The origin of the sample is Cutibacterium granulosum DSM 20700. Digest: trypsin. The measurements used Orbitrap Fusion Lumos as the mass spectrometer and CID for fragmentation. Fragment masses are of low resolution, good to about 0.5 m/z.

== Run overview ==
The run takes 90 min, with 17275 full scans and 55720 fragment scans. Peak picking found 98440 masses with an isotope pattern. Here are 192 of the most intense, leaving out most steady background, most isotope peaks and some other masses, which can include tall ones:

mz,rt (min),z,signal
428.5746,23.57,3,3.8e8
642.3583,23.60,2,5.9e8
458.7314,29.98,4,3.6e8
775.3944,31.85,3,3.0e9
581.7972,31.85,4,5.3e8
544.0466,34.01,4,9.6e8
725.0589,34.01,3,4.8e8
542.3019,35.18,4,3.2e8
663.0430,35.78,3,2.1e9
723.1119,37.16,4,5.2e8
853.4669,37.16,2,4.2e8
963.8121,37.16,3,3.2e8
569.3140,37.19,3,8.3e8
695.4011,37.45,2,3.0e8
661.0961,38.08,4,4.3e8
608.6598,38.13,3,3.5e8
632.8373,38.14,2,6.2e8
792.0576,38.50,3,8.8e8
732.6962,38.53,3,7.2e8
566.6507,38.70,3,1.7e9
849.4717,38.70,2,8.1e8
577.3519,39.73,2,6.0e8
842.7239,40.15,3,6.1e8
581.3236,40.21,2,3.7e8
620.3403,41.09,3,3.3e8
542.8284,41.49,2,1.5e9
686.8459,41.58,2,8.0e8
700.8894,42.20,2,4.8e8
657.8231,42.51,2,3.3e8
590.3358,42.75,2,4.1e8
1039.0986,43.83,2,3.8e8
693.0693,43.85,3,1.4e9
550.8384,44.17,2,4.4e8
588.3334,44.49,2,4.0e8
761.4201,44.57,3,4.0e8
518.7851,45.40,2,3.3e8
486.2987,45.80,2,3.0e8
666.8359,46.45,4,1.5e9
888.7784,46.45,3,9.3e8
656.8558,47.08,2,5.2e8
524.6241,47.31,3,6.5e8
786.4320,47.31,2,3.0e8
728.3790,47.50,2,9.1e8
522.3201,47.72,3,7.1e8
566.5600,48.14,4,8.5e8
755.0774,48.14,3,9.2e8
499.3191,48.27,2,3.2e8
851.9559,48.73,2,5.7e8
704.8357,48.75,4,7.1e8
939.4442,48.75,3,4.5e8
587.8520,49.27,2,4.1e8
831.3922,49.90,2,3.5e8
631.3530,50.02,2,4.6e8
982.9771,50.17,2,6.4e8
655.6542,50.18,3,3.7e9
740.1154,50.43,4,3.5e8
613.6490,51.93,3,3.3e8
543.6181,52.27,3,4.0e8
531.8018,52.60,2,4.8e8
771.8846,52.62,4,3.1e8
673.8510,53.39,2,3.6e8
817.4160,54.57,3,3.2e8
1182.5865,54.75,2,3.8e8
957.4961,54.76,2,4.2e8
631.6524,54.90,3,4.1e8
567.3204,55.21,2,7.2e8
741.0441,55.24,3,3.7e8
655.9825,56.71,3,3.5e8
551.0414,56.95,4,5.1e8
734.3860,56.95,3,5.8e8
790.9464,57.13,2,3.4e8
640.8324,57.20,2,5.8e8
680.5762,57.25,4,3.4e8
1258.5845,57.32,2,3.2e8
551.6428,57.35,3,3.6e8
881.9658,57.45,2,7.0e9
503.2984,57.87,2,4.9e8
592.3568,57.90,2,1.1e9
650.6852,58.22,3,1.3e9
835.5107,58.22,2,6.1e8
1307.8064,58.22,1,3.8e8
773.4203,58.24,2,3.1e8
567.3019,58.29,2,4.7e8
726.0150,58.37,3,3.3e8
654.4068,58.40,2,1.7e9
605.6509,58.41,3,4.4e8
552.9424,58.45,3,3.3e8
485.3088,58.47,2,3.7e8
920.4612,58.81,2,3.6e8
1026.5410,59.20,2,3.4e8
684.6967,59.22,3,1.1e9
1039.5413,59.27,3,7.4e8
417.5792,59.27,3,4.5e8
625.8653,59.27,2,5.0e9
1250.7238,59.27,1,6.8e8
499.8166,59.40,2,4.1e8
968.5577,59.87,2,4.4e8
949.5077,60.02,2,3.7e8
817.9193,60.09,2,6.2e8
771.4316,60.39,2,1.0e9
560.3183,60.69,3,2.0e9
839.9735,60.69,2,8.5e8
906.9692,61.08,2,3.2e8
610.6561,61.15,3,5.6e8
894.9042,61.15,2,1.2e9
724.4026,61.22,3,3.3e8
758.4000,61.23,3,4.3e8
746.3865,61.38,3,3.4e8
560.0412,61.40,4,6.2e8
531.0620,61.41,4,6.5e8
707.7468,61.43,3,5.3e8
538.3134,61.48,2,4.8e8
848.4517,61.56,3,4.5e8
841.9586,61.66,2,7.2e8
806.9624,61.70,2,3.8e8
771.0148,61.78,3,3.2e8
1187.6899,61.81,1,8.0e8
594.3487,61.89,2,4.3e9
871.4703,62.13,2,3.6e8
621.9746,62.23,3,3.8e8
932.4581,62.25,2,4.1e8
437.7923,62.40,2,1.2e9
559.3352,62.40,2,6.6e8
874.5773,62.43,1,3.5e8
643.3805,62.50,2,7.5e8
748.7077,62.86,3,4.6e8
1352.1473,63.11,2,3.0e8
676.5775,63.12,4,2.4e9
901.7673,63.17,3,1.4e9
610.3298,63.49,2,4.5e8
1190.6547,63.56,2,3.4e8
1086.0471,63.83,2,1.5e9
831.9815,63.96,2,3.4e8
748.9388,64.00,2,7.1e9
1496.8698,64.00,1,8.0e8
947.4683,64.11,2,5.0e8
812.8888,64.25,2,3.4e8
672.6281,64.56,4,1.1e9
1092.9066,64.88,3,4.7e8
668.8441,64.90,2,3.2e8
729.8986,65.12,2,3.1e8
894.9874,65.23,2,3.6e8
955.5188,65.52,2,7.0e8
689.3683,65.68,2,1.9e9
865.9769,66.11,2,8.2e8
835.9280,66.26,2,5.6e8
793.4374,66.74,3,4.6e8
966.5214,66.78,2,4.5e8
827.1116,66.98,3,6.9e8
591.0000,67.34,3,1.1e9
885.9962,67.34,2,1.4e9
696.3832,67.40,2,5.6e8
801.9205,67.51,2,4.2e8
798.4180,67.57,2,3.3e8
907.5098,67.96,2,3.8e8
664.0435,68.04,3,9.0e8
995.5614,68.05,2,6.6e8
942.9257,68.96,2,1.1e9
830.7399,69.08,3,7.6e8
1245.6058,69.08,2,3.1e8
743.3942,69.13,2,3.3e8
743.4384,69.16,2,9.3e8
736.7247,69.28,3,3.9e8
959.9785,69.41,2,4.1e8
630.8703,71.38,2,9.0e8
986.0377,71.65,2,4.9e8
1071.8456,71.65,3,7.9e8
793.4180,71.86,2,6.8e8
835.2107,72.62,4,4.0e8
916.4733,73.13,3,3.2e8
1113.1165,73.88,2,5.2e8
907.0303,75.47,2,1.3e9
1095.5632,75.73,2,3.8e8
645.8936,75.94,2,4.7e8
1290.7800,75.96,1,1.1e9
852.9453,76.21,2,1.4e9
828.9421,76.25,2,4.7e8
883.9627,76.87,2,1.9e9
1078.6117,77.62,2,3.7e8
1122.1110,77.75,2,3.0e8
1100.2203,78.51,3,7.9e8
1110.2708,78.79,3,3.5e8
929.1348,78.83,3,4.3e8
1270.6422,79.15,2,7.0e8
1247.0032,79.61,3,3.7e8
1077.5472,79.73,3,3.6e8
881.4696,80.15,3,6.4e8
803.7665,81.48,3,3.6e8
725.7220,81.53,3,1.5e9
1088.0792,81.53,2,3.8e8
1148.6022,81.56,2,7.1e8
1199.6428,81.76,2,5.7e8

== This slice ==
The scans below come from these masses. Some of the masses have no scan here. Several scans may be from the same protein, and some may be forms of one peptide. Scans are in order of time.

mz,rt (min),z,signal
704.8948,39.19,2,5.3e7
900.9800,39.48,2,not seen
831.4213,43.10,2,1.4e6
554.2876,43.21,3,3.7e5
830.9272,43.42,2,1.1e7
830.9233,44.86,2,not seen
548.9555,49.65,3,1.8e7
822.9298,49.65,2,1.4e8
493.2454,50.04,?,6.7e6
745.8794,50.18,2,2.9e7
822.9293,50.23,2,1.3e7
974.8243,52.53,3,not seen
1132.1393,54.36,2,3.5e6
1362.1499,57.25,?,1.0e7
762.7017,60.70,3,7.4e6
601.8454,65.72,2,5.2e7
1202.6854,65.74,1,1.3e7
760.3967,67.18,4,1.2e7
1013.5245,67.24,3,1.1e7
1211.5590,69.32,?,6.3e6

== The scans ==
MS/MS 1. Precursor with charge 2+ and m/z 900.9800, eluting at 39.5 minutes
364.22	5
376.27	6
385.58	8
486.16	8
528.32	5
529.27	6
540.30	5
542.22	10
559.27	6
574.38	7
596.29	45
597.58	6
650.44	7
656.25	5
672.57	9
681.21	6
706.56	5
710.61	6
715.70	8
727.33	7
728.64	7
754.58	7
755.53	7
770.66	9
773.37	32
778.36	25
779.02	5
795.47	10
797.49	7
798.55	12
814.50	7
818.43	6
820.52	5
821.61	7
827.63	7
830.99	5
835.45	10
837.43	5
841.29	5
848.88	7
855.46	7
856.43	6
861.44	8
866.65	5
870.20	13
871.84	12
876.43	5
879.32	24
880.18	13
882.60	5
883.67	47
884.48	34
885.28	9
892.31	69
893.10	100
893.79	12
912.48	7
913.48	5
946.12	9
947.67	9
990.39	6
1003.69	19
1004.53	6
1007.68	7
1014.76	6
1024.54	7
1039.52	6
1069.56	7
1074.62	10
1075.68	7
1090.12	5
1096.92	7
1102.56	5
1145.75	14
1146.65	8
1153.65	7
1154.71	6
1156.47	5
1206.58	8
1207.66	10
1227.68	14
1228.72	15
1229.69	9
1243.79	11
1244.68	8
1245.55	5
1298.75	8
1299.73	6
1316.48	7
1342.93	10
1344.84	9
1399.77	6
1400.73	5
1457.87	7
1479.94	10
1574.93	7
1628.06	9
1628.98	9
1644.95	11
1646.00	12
Matches:
1) RATGAAQAAGGLAMATGLGR, secure, 99%
Protein: DoxX family protein (H641_02078, U1FE81)
Marked peaks: b6 at 528.32, y6 at 574.38, b8-NH3 at 710.61, b9 at 798.55, b10 at 855.46, prec-H2O++ at 892.31, b11 at 912.48, b11 isotope at 913.48, y11 at 1003.69, y11 isotope at 1004.53, b12-H2O at 1007.68, y12 at 1074.62, y12 isotope at 1075.68, y13 at 1145.75, y13 isotope at 1146.65, b14 at 1227.68, b15 at 1298.75, b15 isotope at 1299.73, y15 at 1344.84, b16 at 1399.77, b16 isotope at 1400.73, y19 at 1644.95, y19 isotope at 1646.00

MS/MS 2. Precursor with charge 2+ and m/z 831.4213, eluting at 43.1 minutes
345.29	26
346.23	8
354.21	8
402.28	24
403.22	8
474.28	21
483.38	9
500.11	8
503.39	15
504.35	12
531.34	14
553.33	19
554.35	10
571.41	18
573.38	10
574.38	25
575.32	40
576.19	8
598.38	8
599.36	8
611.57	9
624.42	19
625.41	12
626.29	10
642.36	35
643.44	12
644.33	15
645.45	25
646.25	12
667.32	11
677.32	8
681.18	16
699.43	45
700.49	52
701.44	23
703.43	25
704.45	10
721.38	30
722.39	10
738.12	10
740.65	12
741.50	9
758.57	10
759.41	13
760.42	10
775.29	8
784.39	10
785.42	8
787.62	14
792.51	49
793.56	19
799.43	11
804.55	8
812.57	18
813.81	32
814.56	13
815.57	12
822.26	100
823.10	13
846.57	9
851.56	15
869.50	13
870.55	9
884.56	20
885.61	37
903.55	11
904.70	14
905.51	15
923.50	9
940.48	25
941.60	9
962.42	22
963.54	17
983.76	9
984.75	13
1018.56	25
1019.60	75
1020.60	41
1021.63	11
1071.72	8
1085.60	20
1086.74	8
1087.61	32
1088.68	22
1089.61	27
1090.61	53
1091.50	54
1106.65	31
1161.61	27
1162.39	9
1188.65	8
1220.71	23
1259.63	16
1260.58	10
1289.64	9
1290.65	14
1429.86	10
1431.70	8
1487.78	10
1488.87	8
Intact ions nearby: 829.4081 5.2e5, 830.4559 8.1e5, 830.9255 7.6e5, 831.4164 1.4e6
Matches:
1) ATGAAQAAGGLAM[Oxidation]ATGLGR isolated at M+1, probable, 90%
Protein: DoxX family protein (H641_02078, U1FE81)
Marked peaks: y3 at 345.29, b5-H2O at 354.21, y4 at 402.28, y4 isotope at 403.22, b6 at 500.11, y5 at 503.39, b7-H2O at 553.33, b7 at 571.41, y6 at 574.38, b8-H2O at 624.42, b8 at 642.36, b8 isotope at 643.44, y14++ at 645.45, b9 at 699.43, y7-H2O at 703.43, y7-H2O isotope at 704.45, y7 at 721.38, y7 isotope at 722.39, y8-NH3 at 775.29, y8 at 792.51, y8 isotope at 793.56, prec-H2O++ at 822.26, b11-H2O at 851.56, b11 at 869.50, b11 isotope at 870.55, y9 at 905.51, b12-NH3 at 923.50, b12 at 940.48, b12 isotope at 941.60, y10 at 962.42, y10 isotope at 963.54, y11 at 1019.60, y11 isotope at 1020.60, b13 at 1087.61, b13 isotope at 1088.68, y12 at 1090.61, y13 at 1161.61, b15 at 1259.63, b15 isotope at 1260.58, y14 at 1289.64, b17 at 1429.86, y16 at 1431.70

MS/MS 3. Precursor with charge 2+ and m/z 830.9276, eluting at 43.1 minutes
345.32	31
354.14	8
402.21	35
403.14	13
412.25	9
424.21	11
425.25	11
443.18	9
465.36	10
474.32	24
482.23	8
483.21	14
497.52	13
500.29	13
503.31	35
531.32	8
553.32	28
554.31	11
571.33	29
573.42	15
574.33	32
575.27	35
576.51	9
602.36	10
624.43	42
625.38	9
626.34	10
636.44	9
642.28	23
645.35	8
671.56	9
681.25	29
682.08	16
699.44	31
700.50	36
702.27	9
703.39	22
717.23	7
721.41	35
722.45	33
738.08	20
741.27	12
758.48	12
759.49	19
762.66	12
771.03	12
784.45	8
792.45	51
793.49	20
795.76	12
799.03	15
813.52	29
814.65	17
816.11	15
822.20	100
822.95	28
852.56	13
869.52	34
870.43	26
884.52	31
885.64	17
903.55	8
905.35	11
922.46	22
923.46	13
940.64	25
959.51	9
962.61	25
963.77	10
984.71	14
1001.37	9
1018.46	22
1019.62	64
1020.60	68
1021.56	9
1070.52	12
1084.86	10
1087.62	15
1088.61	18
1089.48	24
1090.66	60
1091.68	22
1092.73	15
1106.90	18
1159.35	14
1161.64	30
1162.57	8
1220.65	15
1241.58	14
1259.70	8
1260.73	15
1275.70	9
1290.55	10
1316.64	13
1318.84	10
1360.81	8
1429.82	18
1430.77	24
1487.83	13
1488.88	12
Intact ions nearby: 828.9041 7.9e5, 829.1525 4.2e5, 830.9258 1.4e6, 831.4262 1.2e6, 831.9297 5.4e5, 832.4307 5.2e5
Relative to scan 1, the neutral mass is about 140.10 Da lighter. The peaks in common include that scan's y6. Shifted by that mass: scan 1's b14 to 1087.62 (b13 here), b16 to 1259.70 (b15 here).
Matches:
1) ATGAAQAAGGLAM[Oxidation]ATGLGR, secure, 99%
Protein: DoxX family protein (H641_02078, U1FE81)
Marked peaks: y3 at 345.32, b5-H2O at 354.14, y4 at 402.21, y4 isotope at 403.14, b6-H2O at 482.23, b6-NH3 at 483.21, b6 at 500.29, y5 at 503.31, b7-H2O at 553.32, b7 at 571.33, y6 at 574.33, b8-H2O at 624.43, b8 at 642.28, y14++ at 645.35, b9 at 699.44, y7-H2O at 703.39, y7 at 721.41, y8 at 792.45, y8 isotope at 793.49, prec-H2O++ at 822.20, b11 at 869.52, b12-H2O at 922.46, y10 at 962.61, y10 isotope at 963.77, y11 at 1019.62, b13-NH3 at 1070.52, b13 at 1087.62, y12 at 1090.66, y12 isotope at 1091.68, y13 at 1161.64, y13 isotope at 1162.57, b15-H2O at 1241.58, b15 at 1259.70, b16 at 1316.64, y15 at 1360.81, b17 at 1429.82

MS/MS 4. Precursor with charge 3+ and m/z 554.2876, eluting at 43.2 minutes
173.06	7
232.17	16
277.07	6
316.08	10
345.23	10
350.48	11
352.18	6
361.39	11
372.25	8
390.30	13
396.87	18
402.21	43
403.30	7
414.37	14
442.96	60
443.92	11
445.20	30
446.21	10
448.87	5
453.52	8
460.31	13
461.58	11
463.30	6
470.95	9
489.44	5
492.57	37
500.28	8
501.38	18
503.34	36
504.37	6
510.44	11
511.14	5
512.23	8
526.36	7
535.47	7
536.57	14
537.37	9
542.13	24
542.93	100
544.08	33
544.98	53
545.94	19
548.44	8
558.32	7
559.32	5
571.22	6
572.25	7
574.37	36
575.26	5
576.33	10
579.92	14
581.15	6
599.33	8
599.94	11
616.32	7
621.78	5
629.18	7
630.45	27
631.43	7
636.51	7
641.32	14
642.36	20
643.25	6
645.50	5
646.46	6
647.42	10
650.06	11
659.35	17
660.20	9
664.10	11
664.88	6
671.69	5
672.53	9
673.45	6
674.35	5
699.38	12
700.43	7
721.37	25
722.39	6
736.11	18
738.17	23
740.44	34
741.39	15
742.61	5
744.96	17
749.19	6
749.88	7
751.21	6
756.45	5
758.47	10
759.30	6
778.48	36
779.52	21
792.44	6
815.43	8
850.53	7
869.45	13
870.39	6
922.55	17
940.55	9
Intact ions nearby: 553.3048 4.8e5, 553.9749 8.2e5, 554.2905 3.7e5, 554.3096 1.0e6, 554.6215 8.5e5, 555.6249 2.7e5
Same neutral mass as scan 3, at another charge and at about the same time. Recurring here: that scan's b11, y3, y4, y5, y6, y7, y8 and y14++.
Matches:
1) ATGAAQAAGGLAM[Oxidation]ATGLGR, secure, 99%
Protein: DoxX family protein (H641_02078, U1FE81)
Marked peaks: y2 at 232.17, y3 at 345.23, b9++ at 350.48, y7++ at 361.39, b5 at 372.25, y8++ at 396.87, y4 at 402.21, y4 isotope at 403.30, y9++ at 453.52, b12++ at 470.95, b6 at 500.28, y5 at 503.34, y5 isotope at 504.37, y11++ at 510.44, prec-H2O+++ at 548.44, b7 at 571.22, y6 at 574.37, y6 isotope at 575.26, b14++ at 579.92, b15++ at 630.45, b8 at 642.36, b8 isotope at 643.25, y14++ at 645.50, b9 at 699.38, y7 at 721.37, y7 isotope at 722.39, y17++ at 744.96, b10 at 756.45, y8 at 792.44, b11 at 869.45, b11 isotope at 870.39, b12-H2O at 922.55, b12 at 940.55

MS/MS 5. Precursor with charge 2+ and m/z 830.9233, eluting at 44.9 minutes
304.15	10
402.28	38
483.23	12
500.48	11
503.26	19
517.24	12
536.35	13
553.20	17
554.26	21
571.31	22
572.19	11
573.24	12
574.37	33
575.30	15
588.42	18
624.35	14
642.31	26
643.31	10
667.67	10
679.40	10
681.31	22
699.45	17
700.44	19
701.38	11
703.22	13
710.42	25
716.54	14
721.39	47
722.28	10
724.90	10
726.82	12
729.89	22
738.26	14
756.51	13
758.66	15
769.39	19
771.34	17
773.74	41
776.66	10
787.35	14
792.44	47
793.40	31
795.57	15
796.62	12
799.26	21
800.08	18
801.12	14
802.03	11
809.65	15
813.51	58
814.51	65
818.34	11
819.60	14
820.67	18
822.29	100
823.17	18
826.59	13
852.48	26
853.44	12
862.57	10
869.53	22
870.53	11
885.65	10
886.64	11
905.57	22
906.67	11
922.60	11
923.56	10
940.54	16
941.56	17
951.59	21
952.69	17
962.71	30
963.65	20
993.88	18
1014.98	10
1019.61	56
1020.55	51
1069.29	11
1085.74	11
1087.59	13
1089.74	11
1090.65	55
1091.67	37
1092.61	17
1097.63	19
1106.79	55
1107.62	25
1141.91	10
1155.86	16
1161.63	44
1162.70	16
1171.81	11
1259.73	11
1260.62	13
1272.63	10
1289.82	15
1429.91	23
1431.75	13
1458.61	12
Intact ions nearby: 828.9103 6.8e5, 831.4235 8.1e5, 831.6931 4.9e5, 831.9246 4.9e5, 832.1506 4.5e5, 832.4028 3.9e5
Same precursor as scan 3, but 2 min later. Recurring here: that scan's y4, y5, y6, y7, y8, y11, y12 and y13.
Matches:
1) ATGAAQAAGGLAM[Oxidation]ATGLGR, secure, 99%
Protein: DoxX family protein (H641_02078, U1FE81)
Marked peaks: y4 at 402.28, b6-NH3 at 483.23, y5 at 503.26, b7-NH3 at 554.26, b7 at 571.31, b7 isotope at 572.19, y6 at 574.37, y6 isotope at 575.30, b8-H2O at 624.35, b8 at 642.31, b8 isotope at 643.31, b9 at 699.45, y16++ at 716.54, y7 at 721.39, y7 isotope at 722.28, y8 at 792.44, y8 isotope at 793.40, y18++ at 795.57, prec-H2O++ at 822.29, b11-NH3 at 852.48, b11-NH3 isotope at 853.44, b11 at 869.53, b11 isotope at 870.53, y9 at 905.57, y9 isotope at 906.67, b12-H2O at 922.60, b12 at 940.54, y11 at 1019.61, b13 at 1087.59, y12 at 1090.65, y12 isotope at 1091.67, y13 at 1161.63, y13 isotope at 1162.70, b15 at 1259.73, y14-NH3 at 1272.63, y14 at 1289.82, y16 at 1431.75

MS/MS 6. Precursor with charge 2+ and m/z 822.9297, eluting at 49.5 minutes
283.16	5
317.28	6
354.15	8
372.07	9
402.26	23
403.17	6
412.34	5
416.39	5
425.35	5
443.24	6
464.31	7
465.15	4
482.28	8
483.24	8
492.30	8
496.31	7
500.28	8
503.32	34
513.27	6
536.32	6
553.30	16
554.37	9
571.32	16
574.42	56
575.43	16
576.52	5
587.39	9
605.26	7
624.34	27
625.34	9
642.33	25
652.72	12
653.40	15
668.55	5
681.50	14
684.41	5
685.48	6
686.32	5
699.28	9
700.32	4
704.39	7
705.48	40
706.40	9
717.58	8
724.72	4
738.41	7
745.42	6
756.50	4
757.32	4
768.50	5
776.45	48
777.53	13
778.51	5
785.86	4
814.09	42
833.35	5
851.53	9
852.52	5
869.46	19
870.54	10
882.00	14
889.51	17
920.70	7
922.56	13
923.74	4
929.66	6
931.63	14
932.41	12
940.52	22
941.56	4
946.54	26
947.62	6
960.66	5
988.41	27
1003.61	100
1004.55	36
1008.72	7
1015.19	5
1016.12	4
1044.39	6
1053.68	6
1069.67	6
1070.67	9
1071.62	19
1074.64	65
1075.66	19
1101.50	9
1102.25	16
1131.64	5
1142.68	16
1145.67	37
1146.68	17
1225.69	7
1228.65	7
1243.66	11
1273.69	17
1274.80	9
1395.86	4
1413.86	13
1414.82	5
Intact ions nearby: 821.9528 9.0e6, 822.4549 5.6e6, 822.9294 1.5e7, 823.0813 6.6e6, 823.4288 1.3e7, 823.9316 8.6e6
Compared with scan 5, this peptide measures about 15.99 Da lighter. Shared peaks include that scan's b7, b8, b9, b11, b12, y4, y5 and y6. Moved by the same mass: scan 5's b13 to 1071.62, b15 to 1243.66, y7 to 705.48, y8 to 776.45, y9 to 889.51.
Matches:
1) ATGAAQAAGGLAMATGLGR, secure, 99%
Protein: DoxX family protein (H641_02078, U1FE81)
Marked peaks: b4-H2O at 283.16, b5-H2O at 354.15, b5 at 372.07, y4 at 402.26, y4 isotope at 403.17, b6-H2O at 482.28, b6 at 500.28, y5 at 503.32, b7-H2O at 553.30, b7 at 571.32, y6 at 574.42, y6 isotope at 575.43, b8-H2O at 624.34, b8 at 642.33, b9 at 699.28, b9 isotope at 700.32, y7 at 705.48, y7 isotope at 706.40, b10-H2O at 738.41, b10 at 756.50, y8 at 776.45, y8 isotope at 777.53, prec-H2O++ at 814.09, b11-H2O at 851.53, b11 at 869.46, b11 isotope at 870.54, y9 at 889.51, b12-H2O at 922.56, b12-H2O isotope at 923.74, b12 at 940.52, b12 isotope at 941.56, y10 at 946.54, y10 isotope at 947.62, y11 at 1003.61, y11 isotope at 1004.55, b13-H2O at 1053.68, b13 at 1071.62, y12 at 1074.64, y12 isotope at 1075.66, b14 at 1142.68, y13 at 1145.67, y13 isotope at 1146.68, b15-H2O at 1225.69, b15 at 1243.66, y14 at 1273.69, y14 isotope at 1274.80, b17-H2O at 1395.86, b17 at 1413.86, b17 isotope at 1414.82

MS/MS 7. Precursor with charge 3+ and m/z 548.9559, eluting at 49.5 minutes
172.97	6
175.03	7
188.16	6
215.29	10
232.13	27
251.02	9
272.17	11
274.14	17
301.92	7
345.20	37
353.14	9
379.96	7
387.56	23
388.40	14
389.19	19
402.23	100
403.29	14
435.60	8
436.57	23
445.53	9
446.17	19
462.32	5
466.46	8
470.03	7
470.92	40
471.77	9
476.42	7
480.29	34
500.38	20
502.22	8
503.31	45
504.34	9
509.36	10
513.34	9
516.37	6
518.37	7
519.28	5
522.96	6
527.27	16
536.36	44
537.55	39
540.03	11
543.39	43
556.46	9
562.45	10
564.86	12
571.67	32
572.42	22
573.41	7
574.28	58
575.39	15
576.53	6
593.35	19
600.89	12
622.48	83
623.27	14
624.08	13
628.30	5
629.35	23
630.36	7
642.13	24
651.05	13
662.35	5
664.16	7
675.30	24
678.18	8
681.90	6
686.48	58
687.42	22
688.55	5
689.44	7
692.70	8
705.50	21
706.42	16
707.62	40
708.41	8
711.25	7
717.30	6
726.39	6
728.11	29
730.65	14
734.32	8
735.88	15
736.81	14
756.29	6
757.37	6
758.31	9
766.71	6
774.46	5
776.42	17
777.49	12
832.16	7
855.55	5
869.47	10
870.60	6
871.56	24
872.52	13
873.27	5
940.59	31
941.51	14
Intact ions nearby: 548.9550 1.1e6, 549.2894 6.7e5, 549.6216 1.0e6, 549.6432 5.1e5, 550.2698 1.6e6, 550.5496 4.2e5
The same neutral mass as scan 6, in a different charge state and at about the same time. Shared peaks include scan 6's b10, b11, b12, y4, y5, y6, y7 and y8.
Matches:
1) ATGAAQAAGGLAMATGLGR, secure, 99%
Protein: DoxX family protein (H641_02078, U1FE81)
Marked peaks: y1 at 175.03, y2 at 232.13, y3 at 345.20, y4 at 402.23, y4 isotope at 403.29, y9++ at 445.53, b12++ at 470.92, y11++ at 502.22, y5 at 503.31, y5 isotope at 504.34, b13-H2O++ at 527.27, b13++ at 536.36, b14++ at 571.67, y6 at 574.28, y6 isotope at 575.39, b15++ at 622.48, b16++ at 651.05, y7 at 705.50, b17++ at 707.62, b18++ at 735.88, b10 at 756.29, y8 at 776.42, b11 at 869.47, b11 isotope at 870.60, b12 at 940.59, b12 isotope at 941.51

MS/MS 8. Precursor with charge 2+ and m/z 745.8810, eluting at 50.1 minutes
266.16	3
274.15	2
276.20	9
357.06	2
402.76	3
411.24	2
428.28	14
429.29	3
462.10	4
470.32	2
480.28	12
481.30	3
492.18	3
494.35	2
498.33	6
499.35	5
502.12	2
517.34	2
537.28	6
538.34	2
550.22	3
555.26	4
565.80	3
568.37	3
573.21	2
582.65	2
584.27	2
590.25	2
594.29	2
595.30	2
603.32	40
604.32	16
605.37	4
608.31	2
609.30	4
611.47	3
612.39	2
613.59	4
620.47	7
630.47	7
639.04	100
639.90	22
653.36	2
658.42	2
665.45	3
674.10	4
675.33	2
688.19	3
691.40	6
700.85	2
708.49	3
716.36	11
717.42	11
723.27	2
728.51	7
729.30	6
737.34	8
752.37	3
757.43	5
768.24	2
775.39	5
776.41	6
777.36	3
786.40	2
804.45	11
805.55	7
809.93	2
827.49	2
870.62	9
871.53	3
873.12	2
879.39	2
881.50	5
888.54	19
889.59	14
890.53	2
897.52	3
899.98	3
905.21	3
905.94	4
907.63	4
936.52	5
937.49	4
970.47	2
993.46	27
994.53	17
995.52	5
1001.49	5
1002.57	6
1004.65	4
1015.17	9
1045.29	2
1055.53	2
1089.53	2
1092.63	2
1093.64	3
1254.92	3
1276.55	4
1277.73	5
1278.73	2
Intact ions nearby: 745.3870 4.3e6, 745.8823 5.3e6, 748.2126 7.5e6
Matches:
1) TLPSVGGYIPDDTR, secure, 99%
Protein: DoxX family protein (H641_02078, U1FE81)
Marked peaks: y2 at 276.20, a5 at 470.32, b5-H2O at 480.28, b5 at 498.33, b6-H2O at 537.28, b6-H2O isotope at 538.34, b6 at 555.26, y5 at 603.32, y5 isotope at 604.32, b7 at 612.39, y12++ at 639.04, y6 at 716.36, b8-H2O at 757.43, b8 at 775.39, b9-H2O at 870.62, b9-H2O isotope at 871.53, y7 at 879.39, b9 at 888.54, y8 at 936.52, y8 isotope at 937.49, y9 at 993.46, y9 isotope at 994.53, y10 at 1092.63, y12 at 1276.55

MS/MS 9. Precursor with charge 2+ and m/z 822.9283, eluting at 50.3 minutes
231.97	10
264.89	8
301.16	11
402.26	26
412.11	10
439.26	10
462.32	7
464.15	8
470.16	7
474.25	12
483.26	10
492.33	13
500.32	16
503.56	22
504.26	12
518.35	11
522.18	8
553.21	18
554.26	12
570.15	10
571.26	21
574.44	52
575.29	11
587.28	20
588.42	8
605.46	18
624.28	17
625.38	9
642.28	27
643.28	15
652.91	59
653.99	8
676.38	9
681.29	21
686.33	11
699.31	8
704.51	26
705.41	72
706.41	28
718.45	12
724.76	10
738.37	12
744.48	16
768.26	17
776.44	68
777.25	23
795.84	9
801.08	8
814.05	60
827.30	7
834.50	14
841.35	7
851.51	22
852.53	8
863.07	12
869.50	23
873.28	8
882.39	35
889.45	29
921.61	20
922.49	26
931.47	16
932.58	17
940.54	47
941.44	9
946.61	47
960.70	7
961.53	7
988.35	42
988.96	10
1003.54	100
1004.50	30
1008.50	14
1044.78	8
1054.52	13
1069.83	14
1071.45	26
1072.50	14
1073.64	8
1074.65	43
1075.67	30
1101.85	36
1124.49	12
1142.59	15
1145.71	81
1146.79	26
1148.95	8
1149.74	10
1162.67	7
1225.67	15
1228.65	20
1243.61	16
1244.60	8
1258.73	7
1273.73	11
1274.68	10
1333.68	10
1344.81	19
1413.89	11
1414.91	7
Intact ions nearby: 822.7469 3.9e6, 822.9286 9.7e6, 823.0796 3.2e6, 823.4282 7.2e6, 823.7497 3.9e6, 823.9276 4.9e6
Same precursor as scan 6. Recurring here: scan 6's y7, y8, y9, y10, y11, y12, y13 and y14.
Matches:
1) ATGAAQAAGGLAMATGLGR, secure, 99%
Protein: DoxX family protein (H641_02078, U1FE81)
Marked peaks: b4 at 301.16, y4 at 402.26, b6-NH3 at 483.26, b6 at 500.32, b7-H2O at 553.21, b7 at 571.26, y6 at 574.44, y6 isotope at 575.29, b8-H2O at 624.28, b8 at 642.28, b8 isotope at 643.28, b9-H2O at 681.29, b9 at 699.31, y7 at 705.41, y7 isotope at 706.41, b10-H2O at 738.37, y8 at 776.44, y8 isotope at 777.25, prec-H2O++ at 814.05, b11-H2O at 851.51, b11-H2O isotope at 852.53, b11 at 869.50, y9 at 889.45, b12-H2O at 922.49, b12 at 940.54, b12 isotope at 941.44, y10 at 946.61, y11 at 1003.54, y11 isotope at 1004.50, b13-NH3 at 1054.52, y12 at 1074.65, y12 isotope at 1075.67, b14-H2O at 1124.49, b14 at 1142.59, y13 at 1145.71, y13 isotope at 1146.79, b15-H2O at 1225.67, b15 at 1243.61, b15 isotope at 1244.60, y14 at 1273.73, y14 isotope at 1274.68, y15 at 1344.81, b17 at 1413.89, b17 isotope at 1414.91

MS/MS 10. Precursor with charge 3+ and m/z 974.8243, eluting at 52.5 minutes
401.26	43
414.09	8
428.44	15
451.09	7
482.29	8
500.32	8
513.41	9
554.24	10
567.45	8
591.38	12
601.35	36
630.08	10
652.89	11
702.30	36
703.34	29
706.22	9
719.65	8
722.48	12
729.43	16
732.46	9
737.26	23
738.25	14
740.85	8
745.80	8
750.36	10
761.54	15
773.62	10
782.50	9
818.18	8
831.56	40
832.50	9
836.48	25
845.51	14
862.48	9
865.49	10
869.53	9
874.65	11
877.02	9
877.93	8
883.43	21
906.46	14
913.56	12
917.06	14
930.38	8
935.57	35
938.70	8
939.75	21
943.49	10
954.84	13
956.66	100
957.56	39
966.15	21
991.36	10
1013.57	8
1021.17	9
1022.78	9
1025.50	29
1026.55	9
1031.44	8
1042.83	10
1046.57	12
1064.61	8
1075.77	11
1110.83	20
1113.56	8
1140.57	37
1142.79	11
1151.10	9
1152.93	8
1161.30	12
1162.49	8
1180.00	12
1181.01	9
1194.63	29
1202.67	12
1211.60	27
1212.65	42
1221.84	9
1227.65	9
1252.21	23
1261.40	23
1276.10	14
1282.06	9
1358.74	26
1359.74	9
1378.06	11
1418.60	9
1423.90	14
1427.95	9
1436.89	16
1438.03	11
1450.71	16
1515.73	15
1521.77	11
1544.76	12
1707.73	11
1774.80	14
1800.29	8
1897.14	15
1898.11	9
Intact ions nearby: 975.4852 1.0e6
Matches:
1) ASDVVTRPGPVGIQWFADGHETTVPER isolated at M+1, probable, 85%
2) something unlisted, outside chance, 15%
Protein: Mg2+/Co2+ transporter (H641_09111, U1GE73)
Marked peaks: y3 at 401.26, b8++ at 414.09, y4-H2O at 482.29, y4 at 500.32, y9++ at 513.41, y5 at 601.35, y6 at 702.30, b7 at 729.43, b15++ at 782.50, y7 at 831.56, y7 isotope at 832.50, b9-H2O at 865.49, b9 at 883.43, y9 at 1025.50, y9 isotope at 1026.55, b21++ at 1110.83, y10 at 1140.57, b22++ at 1161.30, b23-H2O++ at 1202.67, y11 at 1211.60, b24-H2O++ at 1252.21, b24++ at 1261.40, y12 at 1358.74, y12 isotope at 1359.74, y13 at 1544.76, b18 at 1897.14, b18 isotope at 1898.11

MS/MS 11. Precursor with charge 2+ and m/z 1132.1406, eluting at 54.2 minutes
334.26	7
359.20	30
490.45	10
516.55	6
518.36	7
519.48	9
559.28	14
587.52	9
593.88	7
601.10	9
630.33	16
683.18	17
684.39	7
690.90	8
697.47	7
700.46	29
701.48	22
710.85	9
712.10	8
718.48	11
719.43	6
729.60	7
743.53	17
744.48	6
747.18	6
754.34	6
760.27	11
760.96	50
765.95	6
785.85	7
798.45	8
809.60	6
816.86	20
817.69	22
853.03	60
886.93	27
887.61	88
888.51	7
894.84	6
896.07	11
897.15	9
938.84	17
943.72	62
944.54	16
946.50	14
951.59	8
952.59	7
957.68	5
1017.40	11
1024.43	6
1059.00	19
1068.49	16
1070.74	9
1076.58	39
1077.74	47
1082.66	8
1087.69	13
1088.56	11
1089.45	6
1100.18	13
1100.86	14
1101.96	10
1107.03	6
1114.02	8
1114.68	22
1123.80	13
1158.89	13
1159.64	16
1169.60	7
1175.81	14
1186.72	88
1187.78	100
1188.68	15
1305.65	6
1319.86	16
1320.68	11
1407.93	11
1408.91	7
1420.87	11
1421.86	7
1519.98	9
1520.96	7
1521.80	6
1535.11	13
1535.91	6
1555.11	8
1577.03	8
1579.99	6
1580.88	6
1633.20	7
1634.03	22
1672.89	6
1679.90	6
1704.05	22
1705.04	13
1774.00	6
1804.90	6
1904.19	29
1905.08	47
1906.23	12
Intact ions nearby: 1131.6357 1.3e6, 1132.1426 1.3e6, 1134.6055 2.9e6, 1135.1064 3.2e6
Matches:
1) RLGASVVATTMVPHVIASIPDK isolated at M+1, secure, 99%
Protein: DoxX family protein (H641_02078, U1FE81)
Marked peaks: y3 at 359.20, y5 at 559.28, y6 at 630.33, y7 at 743.53, y7 isotope at 744.48, b8 at 754.34, b18++ at 896.07, b19-H2O++ at 943.72, b11-NH3 at 1070.74, y10 at 1076.58, b11 at 1087.69, b11 isotope at 1088.56, b12-NH3 at 1169.60, y11 at 1175.81, b12 at 1186.72, y13 at 1407.93, y13 isotope at 1408.91, b14 at 1420.87, b14 isotope at 1421.86, b15 at 1519.98, b15 isotope at 1520.96, y15 at 1579.99, y15 isotope at 1580.88, b16 at 1633.20, b17 at 1704.05, b17 isotope at 1705.04, b18-NH3 at 1774.00, b19 at 1904.19

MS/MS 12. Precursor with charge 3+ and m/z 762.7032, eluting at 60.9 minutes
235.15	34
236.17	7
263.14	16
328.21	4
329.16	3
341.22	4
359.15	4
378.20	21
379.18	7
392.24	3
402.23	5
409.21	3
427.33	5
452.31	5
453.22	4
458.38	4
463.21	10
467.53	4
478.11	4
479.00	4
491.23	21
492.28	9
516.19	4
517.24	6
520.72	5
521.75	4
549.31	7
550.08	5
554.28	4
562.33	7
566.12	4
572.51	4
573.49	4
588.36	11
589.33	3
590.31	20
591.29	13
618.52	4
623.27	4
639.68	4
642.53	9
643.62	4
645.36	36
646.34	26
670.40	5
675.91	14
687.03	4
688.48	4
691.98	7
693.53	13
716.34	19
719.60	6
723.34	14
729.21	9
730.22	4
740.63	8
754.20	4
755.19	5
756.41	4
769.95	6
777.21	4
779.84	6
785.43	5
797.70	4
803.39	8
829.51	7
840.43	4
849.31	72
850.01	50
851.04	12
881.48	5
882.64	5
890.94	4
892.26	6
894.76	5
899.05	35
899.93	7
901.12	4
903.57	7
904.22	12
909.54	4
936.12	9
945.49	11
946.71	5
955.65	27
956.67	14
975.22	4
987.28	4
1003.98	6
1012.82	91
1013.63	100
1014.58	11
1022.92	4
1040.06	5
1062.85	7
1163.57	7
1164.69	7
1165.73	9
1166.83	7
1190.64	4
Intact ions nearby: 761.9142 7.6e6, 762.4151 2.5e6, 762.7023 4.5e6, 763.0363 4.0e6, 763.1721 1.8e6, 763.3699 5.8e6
Matches: unknown

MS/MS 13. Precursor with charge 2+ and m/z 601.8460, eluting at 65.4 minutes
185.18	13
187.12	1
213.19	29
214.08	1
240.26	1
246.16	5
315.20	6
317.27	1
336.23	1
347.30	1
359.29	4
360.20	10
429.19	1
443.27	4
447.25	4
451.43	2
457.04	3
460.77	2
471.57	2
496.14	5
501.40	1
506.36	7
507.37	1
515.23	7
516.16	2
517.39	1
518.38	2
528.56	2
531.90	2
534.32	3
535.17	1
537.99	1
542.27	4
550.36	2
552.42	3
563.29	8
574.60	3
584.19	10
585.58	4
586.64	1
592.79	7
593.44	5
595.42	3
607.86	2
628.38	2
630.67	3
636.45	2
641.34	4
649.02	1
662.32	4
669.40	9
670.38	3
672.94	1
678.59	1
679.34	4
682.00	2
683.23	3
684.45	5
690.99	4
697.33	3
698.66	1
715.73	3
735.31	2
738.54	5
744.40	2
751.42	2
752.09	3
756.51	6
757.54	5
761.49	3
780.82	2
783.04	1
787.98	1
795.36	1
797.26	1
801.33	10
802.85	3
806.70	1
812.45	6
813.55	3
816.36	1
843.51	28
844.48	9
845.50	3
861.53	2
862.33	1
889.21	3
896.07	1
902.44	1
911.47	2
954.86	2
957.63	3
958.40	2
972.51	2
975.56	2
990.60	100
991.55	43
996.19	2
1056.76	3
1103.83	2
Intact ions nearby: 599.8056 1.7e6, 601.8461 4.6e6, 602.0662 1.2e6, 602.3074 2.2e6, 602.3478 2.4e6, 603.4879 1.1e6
Matches:
1) VLFSSYFIVK, secure, 99%
Protein: DoxX family protein (H641_02078, U1FE81)
Marked peaks: a2 at 185.18, b2 at 213.19, y2 at 246.16, y3 at 359.29, b3 at 360.20, b4 at 447.25, y4 at 506.36, y4 isotope at 507.37, b5 at 534.32, b5 isotope at 535.17, y9++ at 552.42, y5 at 669.40, y5 isotope at 670.38, b6-H2O at 679.34, b6 at 697.33, y6-H2O at 738.54, y6 at 756.51, y7 at 843.51, b7 at 844.48, b7 isotope at 845.50, b8 at 957.63, y8-H2O at 972.51, y8 at 990.60, y8 isotope at 991.55

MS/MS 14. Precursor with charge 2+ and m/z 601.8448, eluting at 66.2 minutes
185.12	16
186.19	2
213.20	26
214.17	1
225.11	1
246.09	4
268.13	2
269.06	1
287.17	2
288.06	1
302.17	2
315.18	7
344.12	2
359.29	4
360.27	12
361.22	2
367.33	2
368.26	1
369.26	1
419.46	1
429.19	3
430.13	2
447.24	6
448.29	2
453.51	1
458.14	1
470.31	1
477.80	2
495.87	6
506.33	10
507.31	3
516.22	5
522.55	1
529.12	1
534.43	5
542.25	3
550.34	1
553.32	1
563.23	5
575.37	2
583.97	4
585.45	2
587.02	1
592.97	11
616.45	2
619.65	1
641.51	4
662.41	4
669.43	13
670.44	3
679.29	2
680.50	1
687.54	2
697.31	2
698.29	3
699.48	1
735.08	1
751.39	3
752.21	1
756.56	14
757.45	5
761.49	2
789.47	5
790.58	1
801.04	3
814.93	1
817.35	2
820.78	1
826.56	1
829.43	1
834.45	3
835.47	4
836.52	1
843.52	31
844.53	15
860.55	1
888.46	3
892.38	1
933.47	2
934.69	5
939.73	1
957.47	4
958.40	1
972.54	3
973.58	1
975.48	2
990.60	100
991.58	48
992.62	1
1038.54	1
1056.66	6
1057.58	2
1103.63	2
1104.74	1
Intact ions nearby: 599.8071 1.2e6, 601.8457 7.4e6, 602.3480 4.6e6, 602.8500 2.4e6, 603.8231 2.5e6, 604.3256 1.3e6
Same precursor as scan 13. Shared peaks include scan 13's b8, y2, y3, y4, y5, y6, y7 and y8.
Matches:
1) VLFSSYFIVK, secure, 99%
Protein: DoxX family protein (H641_02078, U1FE81)
Marked peaks: a2 at 185.12, b2 at 213.20, y2 at 246.09, y3 at 359.29, b3 at 360.27, b3 isotope at 361.22, b4-H2O at 429.19, b4 at 447.24, b4 isotope at 448.29, y8++ at 495.87, y4 at 506.33, y4 isotope at 507.31, b5-H2O at 516.22, b5 at 534.43, prec-H2O++ at 592.97, y5 at 669.43, y5 isotope at 670.44, b6 at 697.31, y6 at 756.56, y6 isotope at 757.45, y7 at 843.52, b8 at 957.47, b8 isotope at 958.40, y8-H2O at 972.54, y8 at 990.60, y8 isotope at 991.58, b9 at 1056.66, b9 isotope at 1057.58, y9 at 1103.63, y9 isotope at 1104.74

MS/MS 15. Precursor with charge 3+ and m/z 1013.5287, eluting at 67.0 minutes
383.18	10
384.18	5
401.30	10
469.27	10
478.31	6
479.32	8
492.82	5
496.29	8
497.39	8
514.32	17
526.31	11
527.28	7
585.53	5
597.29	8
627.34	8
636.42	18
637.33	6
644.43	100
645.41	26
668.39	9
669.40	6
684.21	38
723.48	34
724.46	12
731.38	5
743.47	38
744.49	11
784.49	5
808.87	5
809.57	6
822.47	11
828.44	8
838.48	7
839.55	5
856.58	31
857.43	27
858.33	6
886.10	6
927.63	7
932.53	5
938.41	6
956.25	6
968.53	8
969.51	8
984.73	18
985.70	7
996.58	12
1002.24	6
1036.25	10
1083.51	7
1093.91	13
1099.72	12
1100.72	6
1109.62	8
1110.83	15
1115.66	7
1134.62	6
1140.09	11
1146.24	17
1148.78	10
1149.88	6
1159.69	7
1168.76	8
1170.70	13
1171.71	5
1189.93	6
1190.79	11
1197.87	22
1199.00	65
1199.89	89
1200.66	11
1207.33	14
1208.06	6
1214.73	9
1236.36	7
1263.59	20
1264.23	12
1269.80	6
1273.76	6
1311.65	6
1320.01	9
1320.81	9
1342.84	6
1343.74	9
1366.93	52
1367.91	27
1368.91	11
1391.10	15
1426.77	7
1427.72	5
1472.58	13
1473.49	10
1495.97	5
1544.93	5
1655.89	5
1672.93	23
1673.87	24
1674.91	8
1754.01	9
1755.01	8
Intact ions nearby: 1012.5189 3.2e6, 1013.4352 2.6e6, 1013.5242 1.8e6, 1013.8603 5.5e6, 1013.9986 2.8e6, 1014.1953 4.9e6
Matches:
1) GSNAALKPNDFVEEAEPVADKLVPMLQR, secure, 99%
Protein: DoxX family protein (H641_02078, U1FE81)
Marked peaks: b5-H2O at 383.18, b5 at 401.30, y8++ at 492.82, b6-H2O at 496.29, b6-NH3 at 497.39, b6 at 514.32, y5-NH3 at 627.34, y5 at 644.43, y5 isotope at 645.41, y12++ at 684.21, y6 at 743.47, y6 isotope at 744.49, y7-H2O at 838.48, y7 at 856.58, b10 at 968.53, y8 at 984.73, y8 isotope at 985.70, y18++ at 1036.25, y19++ at 1093.91, y9 at 1099.72, y9 isotope at 1100.72, b11 at 1115.66, b22++ at 1148.78, y10 at 1170.70, y10 isotope at 1171.71, y21++ at 1199.00, b12 at 1214.73, y22++ at 1263.59, y11 at 1269.80, y23++ at 1320.01, b13 at 1343.74, y12 at 1366.93, y12 isotope at 1367.91, y25++ at 1391.10, y13 at 1495.97, b16 at 1672.93, b16 isotope at 1673.87

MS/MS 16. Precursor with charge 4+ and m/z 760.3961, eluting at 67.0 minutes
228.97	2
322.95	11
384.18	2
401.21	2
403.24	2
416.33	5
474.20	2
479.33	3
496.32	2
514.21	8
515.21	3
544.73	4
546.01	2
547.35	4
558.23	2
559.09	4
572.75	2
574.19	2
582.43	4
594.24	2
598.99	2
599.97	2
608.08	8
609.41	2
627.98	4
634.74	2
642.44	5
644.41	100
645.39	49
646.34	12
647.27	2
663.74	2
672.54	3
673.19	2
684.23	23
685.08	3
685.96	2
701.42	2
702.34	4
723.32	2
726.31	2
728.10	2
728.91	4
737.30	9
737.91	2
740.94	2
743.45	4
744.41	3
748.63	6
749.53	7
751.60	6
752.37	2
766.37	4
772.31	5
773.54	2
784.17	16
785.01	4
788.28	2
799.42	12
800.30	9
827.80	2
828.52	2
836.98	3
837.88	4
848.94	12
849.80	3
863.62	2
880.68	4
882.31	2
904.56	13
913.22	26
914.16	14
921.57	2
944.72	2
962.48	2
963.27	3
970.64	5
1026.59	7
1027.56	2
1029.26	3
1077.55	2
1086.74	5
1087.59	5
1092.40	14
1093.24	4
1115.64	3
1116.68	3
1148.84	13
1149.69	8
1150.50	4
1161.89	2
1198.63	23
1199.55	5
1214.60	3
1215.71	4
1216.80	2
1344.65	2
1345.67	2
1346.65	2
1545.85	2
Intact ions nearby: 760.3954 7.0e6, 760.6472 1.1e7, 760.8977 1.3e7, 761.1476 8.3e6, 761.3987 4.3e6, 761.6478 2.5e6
Same neutral mass as scan 15, in a different charge state and at about the same time. Recurring here: that scan's b6, b11, b12, b22++, y5, y6 and y12++.
Matches:
1) GSNAALKPNDFVEEAEPVADKLVPMLQR, secure, 99%
Protein: DoxX family protein (H641_02078, U1FE81)
Marked peaks: y5++ at 322.95, y3 at 416.33, b6-H2O at 496.32, b6 at 514.21, b6 isotope at 515.21, y4 at 547.35, b7 at 642.44, y5 at 644.41, y5 isotope at 645.39, y12++ at 684.23, b14++ at 737.30, y6 at 743.45, b15++ at 772.31, y14++ at 784.17, b23+++ at 799.42, y15++ at 848.94, y16++ at 913.22, y17++ at 962.48, b19++ at 970.64, b21++ at 1092.40, b11 at 1115.64, b22++ at 1148.84, b12 at 1214.60

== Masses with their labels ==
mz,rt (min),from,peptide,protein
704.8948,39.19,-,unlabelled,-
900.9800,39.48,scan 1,RATGAAQAAGGLAMATGLGR,DoxX family protein (U1FE81)
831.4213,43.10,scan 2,ATGAAQAAGGLAM[Oxidation]ATGLGR isolated at M+1,DoxX family protein (U1FE81)
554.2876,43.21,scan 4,ATGAAQAAGGLAM[Oxidation]ATGLGR,DoxX family protein (U1FE81)
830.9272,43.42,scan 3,ATGAAQAAGGLAM[Oxidation]ATGLGR,DoxX family protein (U1FE81)
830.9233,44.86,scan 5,ATGAAQAAGGLAM[Oxidation]ATGLGR,DoxX family protein (U1FE81)
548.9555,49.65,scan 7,ATGAAQAAGGLAMATGLGR,DoxX family protein (U1FE81)
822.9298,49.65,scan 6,ATGAAQAAGGLAMATGLGR,DoxX family protein (U1FE81)
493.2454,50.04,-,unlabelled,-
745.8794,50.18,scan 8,TLPSVGGYIPDDTR,DoxX family protein (U1FE81)
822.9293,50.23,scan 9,ATGAAQAAGGLAMATGLGR,DoxX family protein (U1FE81)
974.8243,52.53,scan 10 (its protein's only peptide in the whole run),ASDVVTRPGPVGIQWFADGHETTVPER isolated at M+1,Mg2+/Co2+ transporter (U1GE73) (rests on one peptide)
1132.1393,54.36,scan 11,RLGASVVATTMVPHVIASIPDK isolated at M+1,DoxX family protein (U1FE81)
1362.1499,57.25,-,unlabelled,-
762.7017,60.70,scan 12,unlabelled,-
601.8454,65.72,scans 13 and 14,VLFSSYFIVK,DoxX family protein (U1FE81)
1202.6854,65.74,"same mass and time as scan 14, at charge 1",VLFSSYFIVK,DoxX family protein (U1FE81)
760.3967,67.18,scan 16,GSNAALKPNDFVEEAEPVADKLVPMLQR,DoxX family protein (U1FE81)
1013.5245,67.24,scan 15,GSNAALKPNDFVEEAEPVADKLVPMLQR,DoxX family protein (U1FE81)
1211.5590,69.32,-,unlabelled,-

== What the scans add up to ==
- Scans 1, 2, 3, 4, 5, 6, 7, 8, 9, 11, 13, 14, 15 and 16: 6 peptides of DoxX family protein (H641_02078, U1FE81). These scans cover residues 10-61 and 65-106 of its 202 residues.